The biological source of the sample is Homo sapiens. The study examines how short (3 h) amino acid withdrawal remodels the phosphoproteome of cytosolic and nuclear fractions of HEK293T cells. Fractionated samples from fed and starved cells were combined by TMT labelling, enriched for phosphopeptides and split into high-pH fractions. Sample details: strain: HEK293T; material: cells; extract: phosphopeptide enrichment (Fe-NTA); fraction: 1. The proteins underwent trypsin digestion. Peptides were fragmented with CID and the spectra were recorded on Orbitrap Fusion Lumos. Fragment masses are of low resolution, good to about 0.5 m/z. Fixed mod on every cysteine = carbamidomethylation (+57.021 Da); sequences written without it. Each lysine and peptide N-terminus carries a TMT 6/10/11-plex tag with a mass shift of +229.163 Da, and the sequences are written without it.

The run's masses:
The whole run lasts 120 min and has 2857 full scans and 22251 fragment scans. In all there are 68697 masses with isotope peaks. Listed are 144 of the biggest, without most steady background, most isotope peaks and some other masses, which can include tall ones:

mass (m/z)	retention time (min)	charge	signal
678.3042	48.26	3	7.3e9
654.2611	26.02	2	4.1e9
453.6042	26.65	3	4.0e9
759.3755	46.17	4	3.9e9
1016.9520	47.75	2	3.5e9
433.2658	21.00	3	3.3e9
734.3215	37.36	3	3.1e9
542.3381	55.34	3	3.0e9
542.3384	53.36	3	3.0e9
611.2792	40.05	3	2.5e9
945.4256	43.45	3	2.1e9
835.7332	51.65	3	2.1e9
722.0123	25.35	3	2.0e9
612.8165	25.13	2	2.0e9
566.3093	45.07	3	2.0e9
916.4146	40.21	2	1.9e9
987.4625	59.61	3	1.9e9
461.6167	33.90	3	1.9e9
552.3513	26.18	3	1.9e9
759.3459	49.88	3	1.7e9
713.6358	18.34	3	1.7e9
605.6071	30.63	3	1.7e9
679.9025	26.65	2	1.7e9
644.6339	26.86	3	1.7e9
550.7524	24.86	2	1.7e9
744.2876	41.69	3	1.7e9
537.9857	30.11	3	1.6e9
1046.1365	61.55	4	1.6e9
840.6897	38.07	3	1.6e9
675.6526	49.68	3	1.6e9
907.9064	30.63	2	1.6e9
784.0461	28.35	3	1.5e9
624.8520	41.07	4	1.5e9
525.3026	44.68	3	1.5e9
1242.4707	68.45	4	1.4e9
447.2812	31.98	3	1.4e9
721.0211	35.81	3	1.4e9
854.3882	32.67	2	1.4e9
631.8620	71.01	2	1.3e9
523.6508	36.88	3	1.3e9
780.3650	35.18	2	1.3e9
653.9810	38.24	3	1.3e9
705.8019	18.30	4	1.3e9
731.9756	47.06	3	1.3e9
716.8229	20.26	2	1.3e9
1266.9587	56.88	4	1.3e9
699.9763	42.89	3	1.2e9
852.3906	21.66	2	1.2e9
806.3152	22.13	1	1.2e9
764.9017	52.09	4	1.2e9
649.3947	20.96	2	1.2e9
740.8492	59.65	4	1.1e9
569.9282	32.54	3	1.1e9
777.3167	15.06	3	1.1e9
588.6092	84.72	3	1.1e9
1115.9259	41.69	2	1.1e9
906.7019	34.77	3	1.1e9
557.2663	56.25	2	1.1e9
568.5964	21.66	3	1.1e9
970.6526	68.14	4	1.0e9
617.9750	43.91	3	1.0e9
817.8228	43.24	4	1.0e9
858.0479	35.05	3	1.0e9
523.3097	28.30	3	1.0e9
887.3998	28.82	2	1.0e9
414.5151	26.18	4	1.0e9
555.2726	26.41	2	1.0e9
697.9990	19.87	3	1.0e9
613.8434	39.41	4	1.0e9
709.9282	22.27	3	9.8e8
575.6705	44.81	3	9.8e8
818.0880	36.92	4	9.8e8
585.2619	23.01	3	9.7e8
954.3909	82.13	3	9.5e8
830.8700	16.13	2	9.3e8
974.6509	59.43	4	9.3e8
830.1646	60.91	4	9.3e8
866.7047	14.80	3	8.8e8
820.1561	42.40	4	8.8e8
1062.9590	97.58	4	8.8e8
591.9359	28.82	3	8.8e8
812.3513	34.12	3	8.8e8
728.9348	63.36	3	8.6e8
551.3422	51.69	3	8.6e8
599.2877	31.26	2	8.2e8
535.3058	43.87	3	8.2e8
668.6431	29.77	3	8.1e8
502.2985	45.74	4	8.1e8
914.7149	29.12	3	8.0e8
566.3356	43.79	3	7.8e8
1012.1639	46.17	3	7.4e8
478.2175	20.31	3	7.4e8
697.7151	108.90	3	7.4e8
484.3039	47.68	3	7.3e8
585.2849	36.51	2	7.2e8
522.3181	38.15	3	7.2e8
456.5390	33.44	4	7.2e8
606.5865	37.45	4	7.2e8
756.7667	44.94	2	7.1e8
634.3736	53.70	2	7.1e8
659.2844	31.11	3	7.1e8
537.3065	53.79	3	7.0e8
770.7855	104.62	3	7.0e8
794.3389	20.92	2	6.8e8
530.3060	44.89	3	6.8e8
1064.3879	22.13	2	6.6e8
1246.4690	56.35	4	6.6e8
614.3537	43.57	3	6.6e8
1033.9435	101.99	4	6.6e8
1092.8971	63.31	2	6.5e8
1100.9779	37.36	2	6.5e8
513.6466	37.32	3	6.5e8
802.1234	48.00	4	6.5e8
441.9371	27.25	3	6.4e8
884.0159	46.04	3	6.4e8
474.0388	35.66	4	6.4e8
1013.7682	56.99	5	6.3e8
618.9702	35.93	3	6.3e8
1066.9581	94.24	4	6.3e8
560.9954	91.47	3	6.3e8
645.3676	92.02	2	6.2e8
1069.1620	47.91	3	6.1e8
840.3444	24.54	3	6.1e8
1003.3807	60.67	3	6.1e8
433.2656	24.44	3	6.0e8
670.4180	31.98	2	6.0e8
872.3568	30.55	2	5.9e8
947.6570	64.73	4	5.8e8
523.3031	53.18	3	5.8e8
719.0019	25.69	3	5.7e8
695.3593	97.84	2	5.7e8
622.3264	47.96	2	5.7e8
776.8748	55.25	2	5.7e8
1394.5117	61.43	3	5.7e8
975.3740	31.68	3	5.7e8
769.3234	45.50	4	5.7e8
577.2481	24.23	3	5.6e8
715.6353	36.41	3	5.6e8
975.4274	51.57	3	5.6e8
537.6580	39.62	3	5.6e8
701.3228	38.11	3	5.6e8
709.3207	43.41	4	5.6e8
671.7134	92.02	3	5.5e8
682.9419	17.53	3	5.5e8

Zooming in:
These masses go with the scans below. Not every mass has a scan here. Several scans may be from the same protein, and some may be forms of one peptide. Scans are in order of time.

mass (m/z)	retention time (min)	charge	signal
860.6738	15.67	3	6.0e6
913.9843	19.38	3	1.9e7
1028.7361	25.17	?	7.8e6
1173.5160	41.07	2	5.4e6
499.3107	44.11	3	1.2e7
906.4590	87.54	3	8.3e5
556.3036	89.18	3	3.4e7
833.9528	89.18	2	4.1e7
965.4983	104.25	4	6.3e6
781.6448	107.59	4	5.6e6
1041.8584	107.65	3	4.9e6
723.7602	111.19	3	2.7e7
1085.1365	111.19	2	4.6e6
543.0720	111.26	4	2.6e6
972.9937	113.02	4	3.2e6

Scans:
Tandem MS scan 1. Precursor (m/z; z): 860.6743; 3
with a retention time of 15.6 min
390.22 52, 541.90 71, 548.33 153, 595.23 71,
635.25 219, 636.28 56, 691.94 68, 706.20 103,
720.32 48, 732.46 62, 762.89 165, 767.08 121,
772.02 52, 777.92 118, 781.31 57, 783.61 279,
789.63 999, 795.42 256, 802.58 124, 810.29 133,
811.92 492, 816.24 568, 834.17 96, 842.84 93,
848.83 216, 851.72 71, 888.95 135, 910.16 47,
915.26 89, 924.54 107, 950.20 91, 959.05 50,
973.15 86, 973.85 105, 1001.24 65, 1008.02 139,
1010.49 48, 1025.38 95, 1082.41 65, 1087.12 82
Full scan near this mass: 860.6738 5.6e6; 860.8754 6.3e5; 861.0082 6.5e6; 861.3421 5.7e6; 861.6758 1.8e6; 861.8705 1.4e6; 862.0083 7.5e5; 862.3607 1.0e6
Assignment: HLDGEEDGSS[Phospho]DQS[Phospho]QASGTTGGR (weak); or HLDGEEDGS[Phospho]SDQS[Phospho]QASGTTGGR (very weak); or HLDGEEDGS[Phospho]S[Phospho]DQSQASGTTGGR (very weak)
Interpreted peaks for the first candidate: 390.22 [y_4], 541.90 [b_8++], 548.33 [y_6], 595.23 [b_3], 635.25 [y_7], 636.28 [y_7 iso1], 706.20 [y_8 or y_13++], 781.31 [b_5], 816.24 [y_9-H2O], 834.17 [y_9], 888.95 [b_14-H3PO4++], 924.54 [b_15-H3PO4++], 973.85 [b_15++], 1001.24 [y_10], 1008.02 [b_16-H2O++], 1025.38 [b_7], 1082.41 [b_8]

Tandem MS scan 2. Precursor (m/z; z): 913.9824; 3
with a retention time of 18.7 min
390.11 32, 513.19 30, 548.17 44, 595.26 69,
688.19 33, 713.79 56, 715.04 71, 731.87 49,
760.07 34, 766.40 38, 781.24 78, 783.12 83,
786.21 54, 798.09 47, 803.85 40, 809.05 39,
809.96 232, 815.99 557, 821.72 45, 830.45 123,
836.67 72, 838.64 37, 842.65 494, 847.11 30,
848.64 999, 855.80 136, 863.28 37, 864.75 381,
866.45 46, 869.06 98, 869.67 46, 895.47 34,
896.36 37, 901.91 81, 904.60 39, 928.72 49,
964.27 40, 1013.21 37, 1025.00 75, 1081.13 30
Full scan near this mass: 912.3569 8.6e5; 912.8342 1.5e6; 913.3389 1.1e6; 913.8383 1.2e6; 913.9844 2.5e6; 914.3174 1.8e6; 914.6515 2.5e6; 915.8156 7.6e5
Assignment: HLDGEEDGS[Phospho]S[Phospho]DQS[Phospho]QAS[Phospho]GTTGGR (moderate); or HLDGEEDGS[Phospho]S[Phospho]DQS[Phospho]QASGT[Phospho]TGGR (very weak); or HLDGEEDGS[Phospho]S[Phospho]DQS[Phospho]QASGTT[Phospho]GGR (very weak)
Interpreted peaks for the first candidate: 390.11 [y_4], 513.19 [b_7++], 548.17 [y_6], 595.26 [b_3], 688.19 [y_8-H3PO4], 786.21 [y_8], 809.05 [y_15-H3PO4++], 830.45 [b_12++], 864.75 [b_13-H3PO4++], 928.72 [b_14-H3PO4++], 964.27 [b_15-H3PO4++], 1013.21 [b_15++]

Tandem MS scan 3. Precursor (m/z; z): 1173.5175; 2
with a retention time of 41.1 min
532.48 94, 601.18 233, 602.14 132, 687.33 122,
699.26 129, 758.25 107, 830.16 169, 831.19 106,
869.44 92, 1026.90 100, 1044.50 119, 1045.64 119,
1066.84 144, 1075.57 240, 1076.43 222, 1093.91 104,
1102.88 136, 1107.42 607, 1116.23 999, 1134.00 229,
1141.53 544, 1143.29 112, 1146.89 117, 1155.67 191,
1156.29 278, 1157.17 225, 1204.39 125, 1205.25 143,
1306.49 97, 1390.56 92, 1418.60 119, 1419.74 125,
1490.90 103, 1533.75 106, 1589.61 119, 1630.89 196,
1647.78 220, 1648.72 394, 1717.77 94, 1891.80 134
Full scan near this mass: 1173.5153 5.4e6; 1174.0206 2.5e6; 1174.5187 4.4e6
Assignment: QNSGAATSEETLNDS[Phospho]LEDR (strong)
Interpreted peaks: 601.18 [y_5-H3PO4], 687.33 [b_5], 699.26 [y_5], 758.25 [b_6], 1044.50 [y_9-H3PO4], 1075.57 [b_9], 1418.60 [b_12], 1419.74 [b_12 iso1], 1647.78 [b_14]

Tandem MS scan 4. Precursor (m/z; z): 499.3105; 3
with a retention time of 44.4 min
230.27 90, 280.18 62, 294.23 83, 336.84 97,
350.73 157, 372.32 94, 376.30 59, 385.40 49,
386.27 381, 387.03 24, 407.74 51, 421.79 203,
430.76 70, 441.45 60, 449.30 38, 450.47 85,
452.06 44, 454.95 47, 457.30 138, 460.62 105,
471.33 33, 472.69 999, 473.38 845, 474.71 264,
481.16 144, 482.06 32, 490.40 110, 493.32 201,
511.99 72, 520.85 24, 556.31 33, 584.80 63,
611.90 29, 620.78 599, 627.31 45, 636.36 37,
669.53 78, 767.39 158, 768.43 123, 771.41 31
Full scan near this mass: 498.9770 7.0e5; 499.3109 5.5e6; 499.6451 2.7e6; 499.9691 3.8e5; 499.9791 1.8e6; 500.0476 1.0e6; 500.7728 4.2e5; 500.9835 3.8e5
Assignment: KLAAT[Phospho]PK (very strong)
Interpreted peaks: 294.23 [b_1++], 350.73 [b_2++], 376.30 [y_1], 386.27 [b_3++], 421.79 [b_4++], 473.38 [y_2], 493.32 [prec-H2O+++], 511.99 [b_6-H3PO4++], 556.31 [y_3-H3PO4], 627.31 [y_4-H3PO4], 636.36 [y_3-H2O], 771.41 [b_3]

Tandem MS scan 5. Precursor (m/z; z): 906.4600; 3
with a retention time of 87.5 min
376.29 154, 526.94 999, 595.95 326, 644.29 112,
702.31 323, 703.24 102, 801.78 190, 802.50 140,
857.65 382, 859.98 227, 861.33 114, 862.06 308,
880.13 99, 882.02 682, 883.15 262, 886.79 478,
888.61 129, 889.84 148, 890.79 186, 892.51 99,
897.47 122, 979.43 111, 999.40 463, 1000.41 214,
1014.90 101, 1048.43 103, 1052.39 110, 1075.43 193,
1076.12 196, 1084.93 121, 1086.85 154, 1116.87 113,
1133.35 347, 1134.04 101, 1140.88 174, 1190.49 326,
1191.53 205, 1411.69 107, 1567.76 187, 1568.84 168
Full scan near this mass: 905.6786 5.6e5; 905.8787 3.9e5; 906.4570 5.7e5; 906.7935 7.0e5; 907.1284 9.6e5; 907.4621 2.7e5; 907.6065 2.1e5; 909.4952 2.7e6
Assignment: NTSGLPAEPESVSS[Phospho]PPTLHMK (moderate); or NTSGLPAEPESVS[Phospho]SPPTLHMK (very weak)
Interpreted peaks for the first candidate: 376.29 [y_1], 526.94 [y_7++], 644.29 [y_3], 702.31 [b_5], 802.50 [y_12-H2O++], 859.98 [y_13++], 882.02 [b_15++], 999.40 [b_8], 1000.41 [b_8 iso1], 1052.39 [y_7], 1084.93 [y_18-NH3++ or y_18-H2O++], 1411.69 [b_12], 1567.76 [b_14-H3PO4], 1568.84 [b_14-H3PO4 iso1]

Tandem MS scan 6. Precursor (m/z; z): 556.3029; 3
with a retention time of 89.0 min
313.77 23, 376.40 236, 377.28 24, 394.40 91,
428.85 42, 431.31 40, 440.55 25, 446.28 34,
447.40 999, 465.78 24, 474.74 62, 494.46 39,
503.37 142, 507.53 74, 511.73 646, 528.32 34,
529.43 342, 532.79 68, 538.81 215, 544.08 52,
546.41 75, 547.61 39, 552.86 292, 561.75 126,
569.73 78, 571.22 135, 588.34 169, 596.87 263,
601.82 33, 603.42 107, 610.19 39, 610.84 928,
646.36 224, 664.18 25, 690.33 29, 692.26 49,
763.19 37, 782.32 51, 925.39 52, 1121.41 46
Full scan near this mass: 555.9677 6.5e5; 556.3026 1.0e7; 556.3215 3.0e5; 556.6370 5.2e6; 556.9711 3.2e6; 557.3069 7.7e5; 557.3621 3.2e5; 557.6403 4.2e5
Assignment: WLPSS[Phospho]PSGVAK (strong); or WLPS[Phospho]SPSGVAK (very weak)
Interpreted peaks for the first candidate: 376.40 [y_1], 377.28 [y_1 iso1], 394.40 [y_6++], 428.85 [y_7-H3PO4++], 447.40 [y_2], 529.43 [b_2], 532.79 [b_7++], 546.41 [y_3], 561.75 [b_8++ or b_9-H3PO4++], 601.82 [b_9-H2O++], 603.42 [y_4], 610.84 [b_9++], 646.36 [b_10++]

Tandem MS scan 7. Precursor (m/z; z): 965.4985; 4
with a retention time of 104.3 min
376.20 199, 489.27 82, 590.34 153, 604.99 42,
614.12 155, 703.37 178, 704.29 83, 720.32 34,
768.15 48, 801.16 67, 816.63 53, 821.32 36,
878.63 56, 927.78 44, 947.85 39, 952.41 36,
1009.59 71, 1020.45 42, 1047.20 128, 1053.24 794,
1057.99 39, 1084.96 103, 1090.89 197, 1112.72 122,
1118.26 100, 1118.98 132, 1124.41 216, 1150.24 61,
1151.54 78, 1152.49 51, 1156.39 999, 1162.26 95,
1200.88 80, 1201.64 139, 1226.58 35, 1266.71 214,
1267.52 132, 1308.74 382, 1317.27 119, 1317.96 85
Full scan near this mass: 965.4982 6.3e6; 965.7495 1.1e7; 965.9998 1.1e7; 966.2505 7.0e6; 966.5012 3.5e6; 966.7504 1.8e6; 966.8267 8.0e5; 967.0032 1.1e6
Assignment: DQATENTS[Phospho]PLNTPHTSANLVMTPQGQLLTLK (weak); or DQATENTSPLNT[Phospho]PHTSANLVMTPQGQLLTLK (very weak); or DQATENTSPLNTPHTS[Phospho]ANLVMTPQGQLLTLK (very weak); or DQAT[Phospho]ENTSPLNTPHTSANLVMTPQGQLLTLK (very weak)
Interpreted peaks for the first candidate: 376.20 [y_1], 489.27 [y_2], 590.34 [y_3], 614.12 [y_9++], 703.37 [y_4], 704.29 [y_4 iso1], 816.63 [y_5], 1090.89 [y_18++], 1151.54 [b_19++], 1156.39 [b_8], 1200.88 [b_20++], 1226.58 [y_9], 1266.71 [b_21++], 1317.27 [b_22++]

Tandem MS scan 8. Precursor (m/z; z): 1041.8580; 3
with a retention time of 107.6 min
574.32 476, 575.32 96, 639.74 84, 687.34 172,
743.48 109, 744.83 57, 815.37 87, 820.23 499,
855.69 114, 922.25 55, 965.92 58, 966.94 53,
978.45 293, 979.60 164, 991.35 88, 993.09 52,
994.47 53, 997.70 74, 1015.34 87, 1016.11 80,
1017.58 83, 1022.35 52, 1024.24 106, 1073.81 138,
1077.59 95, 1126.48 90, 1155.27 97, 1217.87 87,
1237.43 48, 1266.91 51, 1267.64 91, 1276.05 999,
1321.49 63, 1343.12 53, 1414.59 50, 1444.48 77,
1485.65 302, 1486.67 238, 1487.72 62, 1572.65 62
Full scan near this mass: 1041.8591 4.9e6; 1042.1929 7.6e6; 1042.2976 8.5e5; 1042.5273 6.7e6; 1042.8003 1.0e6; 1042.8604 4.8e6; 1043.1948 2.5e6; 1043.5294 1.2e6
Assignment: LMETSMGFSSNAPTS[Phospho]PVVYQLPTK (moderate); or LMETSMGFSSNAPT[Phospho]SPVVYQLPTK (very weak)
Interpreted peaks for the first candidate: 574.32 [y_3], 687.34 [y_4], 743.48 [b_12++], 815.37 [y_5], 820.23 [y_12++], 855.69 [y_13++], 978.45 [y_6], 979.60 [y_6 iso1], 1015.34 [b_17-H2O++ or b_17-NH3++], 1024.24 [y_17-H3PO4++ or b_17++], 1073.81 [b_18++], 1077.59 [y_7], 1126.48 [b_8], 1155.27 [b_19++], 1276.05 [b_21++], 1414.59 [b_11], 1485.65 [b_12], 1486.67 [b_12 iso1]

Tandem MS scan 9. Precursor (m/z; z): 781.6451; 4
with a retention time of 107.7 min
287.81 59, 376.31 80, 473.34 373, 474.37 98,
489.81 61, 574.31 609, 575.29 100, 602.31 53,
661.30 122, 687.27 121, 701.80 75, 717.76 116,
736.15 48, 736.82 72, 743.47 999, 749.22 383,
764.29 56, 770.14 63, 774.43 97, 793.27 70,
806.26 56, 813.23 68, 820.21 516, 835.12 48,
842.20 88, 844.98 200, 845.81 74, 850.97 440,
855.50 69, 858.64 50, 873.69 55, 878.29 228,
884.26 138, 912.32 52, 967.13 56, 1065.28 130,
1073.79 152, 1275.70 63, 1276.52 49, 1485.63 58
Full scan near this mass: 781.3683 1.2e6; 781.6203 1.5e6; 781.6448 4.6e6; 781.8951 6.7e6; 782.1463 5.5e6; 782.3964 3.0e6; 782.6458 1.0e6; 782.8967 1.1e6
Assignment: LMETSMGFSSNAPTS[Phospho]PVVYQLPTK (strong)
Interpreted peaks: 287.81 [y_3++], 376.31 [y_1], 489.81 [y_6++], 574.31 [y_3], 687.27 [y_4], 743.47 [b_12++], 774.43 [b_5-NH3], 820.21 [y_12++], 842.20 [b_14++], 855.50 [y_13++], 912.32 [y_14++], 1073.79 [b_18++], 1485.63 [b_12]

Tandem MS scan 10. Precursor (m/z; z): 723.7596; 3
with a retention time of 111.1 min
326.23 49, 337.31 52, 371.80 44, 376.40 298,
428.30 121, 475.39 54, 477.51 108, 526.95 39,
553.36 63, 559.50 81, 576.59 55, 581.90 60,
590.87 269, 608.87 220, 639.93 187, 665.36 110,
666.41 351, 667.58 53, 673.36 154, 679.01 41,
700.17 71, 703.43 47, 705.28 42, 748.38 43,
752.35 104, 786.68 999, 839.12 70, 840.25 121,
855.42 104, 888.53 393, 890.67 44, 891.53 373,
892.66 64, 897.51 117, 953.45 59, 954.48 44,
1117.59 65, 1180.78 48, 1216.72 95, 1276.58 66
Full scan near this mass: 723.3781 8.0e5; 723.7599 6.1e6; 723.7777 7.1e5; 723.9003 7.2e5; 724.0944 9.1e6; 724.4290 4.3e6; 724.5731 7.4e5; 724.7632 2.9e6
Assignment: PLLLPQPEVLS[Phospho]PTVK (very strong)
Interpreted peaks: 337.31 [y_4++], 371.80 [y_5-H3PO4++], 376.40 [y_1], 428.30 [y_6-H3PO4++], 475.39 [y_2], 477.51 [y_6++ or y_7-H3PO4++], 526.95 [y_7++], 553.36 [b_3], 559.50 [b_8++], 590.87 [y_9-H3PO4++], 608.87 [b_9++], 639.93 [y_9++], 665.36 [b_10++], 666.41 [b_4], 667.58 [b_4 iso1], 673.36 [y_4], 700.17 [b_11-H3PO4++], 703.43 [y_11-H3PO4++], 748.38 [b_12-H3PO4++], 752.35 [y_11++], 839.12 [b_13-H2O++], 840.25 [y_5], 855.42 [y_6-H3PO4], 888.53 [b_14-H2O++], 891.53 [b_6], 892.66 [b_6 iso1], 897.51 [b_14++], 953.45 [y_6], 1117.59 [b_8], 1180.78 [y_9-H3PO4], 1216.72 [b_9]

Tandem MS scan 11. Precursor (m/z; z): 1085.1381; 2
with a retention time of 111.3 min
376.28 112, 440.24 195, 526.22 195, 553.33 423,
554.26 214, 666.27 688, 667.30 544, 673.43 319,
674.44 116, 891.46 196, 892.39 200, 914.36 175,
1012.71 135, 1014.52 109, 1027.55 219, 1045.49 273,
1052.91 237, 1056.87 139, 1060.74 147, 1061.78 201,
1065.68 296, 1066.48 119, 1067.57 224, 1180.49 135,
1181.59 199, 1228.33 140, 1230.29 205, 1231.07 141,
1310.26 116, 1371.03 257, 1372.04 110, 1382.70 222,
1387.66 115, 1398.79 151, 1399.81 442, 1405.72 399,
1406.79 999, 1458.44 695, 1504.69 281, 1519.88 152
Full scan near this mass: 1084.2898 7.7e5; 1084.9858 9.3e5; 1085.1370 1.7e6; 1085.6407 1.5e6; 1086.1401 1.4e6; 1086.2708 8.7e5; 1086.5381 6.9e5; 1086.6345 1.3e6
Same neutral mass as scan 10, in a different charge state and at about the same time. Shared peaks include that scan's b_3, b_4, b_6, y_1 and y_4.
Assignment: PLLLPQPEVLS[Phospho]PTVK (very strong)
Interpreted peaks: 376.28 [y_1], 440.24 [b_2], 553.33 [b_3], 666.27 [b_4], 673.43 [y_4], 674.44 [y_4 iso1], 891.46 [b_6], 1180.49 [y_9-H3PO4], 1181.59 [y_8], 1398.79 [b_11-H3PO4], 1405.72 [y_11-H3PO4], 1406.79 [y_10]

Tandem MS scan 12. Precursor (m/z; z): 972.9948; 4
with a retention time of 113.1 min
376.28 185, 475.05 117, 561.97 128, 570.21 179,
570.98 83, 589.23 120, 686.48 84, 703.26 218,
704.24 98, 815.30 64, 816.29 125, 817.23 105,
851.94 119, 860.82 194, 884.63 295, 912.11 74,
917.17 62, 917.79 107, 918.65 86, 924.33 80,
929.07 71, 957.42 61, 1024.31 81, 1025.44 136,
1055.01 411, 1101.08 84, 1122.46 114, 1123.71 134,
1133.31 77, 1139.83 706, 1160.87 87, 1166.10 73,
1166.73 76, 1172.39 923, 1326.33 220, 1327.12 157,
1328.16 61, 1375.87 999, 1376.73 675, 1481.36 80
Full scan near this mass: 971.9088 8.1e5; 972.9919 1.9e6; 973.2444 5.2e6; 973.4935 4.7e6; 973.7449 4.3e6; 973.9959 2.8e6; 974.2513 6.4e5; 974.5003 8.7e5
Assignment: TELLESEQGS[Phospho]PNVHNYPDMEAVPLLLNNVK (weak); or TELLES[Phospho]EQGSPNVHNYPDMEAVPLLLNNVK (very weak)
Interpreted peaks for the first candidate: 376.28 [y_1], 475.05 [y_2], 570.21 [y_8++], 589.23 [y_3], 686.48 [b_4], 703.26 [y_4], 704.24 [y_4 iso1], 815.30 [b_5], 816.29 [y_5], 924.33 [b_15-H3PO4++], 1025.44 [y_7-NH3 or y_25+++], 1122.46 [y_8-NH3], 1139.83 [y_8], 1160.87 [b_18++], 1326.33 [b_21++ or b_22-H3PO4++], 1375.87 [b_22++]

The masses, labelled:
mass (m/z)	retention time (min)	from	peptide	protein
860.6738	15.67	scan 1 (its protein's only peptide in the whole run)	HLDGEEDGSS[Phospho]DQS[Phospho]QASGTTGGR (site uncertain)	MAGED2 (rests on one peptide)
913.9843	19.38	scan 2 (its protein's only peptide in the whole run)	HLDGEEDGS[Phospho]S[Phospho]DQS[Phospho]QAS[Phospho]GTTGGR (site uncertain)	MAGED2 (rests on one peptide)
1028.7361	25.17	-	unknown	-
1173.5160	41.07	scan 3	QNSGAATSEETLNDS[Phospho]LEDR	MGA
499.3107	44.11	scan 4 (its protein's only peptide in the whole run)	KLAAT[Phospho]PK	H1-0 (rests on one peptide)
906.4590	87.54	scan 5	NTSGLPAEPESVSS[Phospho]PPTLHMK (site uncertain)	MGA
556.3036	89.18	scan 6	WLPSS[Phospho]PSGVAK (site uncertain)	MGA
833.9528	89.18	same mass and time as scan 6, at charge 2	WLPSS[Phospho]PSGVAK (site uncertain)	MGA
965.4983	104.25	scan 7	DQATENTS[Phospho]PLNTPHTSANLVMTPQGQLLTLK (only a guess)	MGA, if the peptide is right
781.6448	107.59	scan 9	LMETSMGFSSNAPTS[Phospho]PVVYQLPTK	MGA
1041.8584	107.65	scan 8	LMETSMGFSSNAPTS[Phospho]PVVYQLPTK (site uncertain)	MGA
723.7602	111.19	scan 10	PLLLPQPEVLS[Phospho]PTVK	MGA
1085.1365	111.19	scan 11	PLLLPQPEVLS[Phospho]PTVK	MGA
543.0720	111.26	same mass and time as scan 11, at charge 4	PLLLPQPEVLS[Phospho]PTVK	MGA
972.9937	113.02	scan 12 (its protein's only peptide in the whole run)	TELLESEQGS[Phospho]PNVHNYPDMEAVPLLLNNVK (site uncertain)	KLF12 (rests on one peptide)

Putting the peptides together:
- Scans 3, 5, 6, 8, 9, 10 and 11: 5 peptides of MAX gene-associated protein (MGA, Q8IWI9). These scans cover residues 445-455, 837-860, 1185-1199, 2010-2028 and 2950-2970 of its 3065 residues. Scan 7 may belong here too.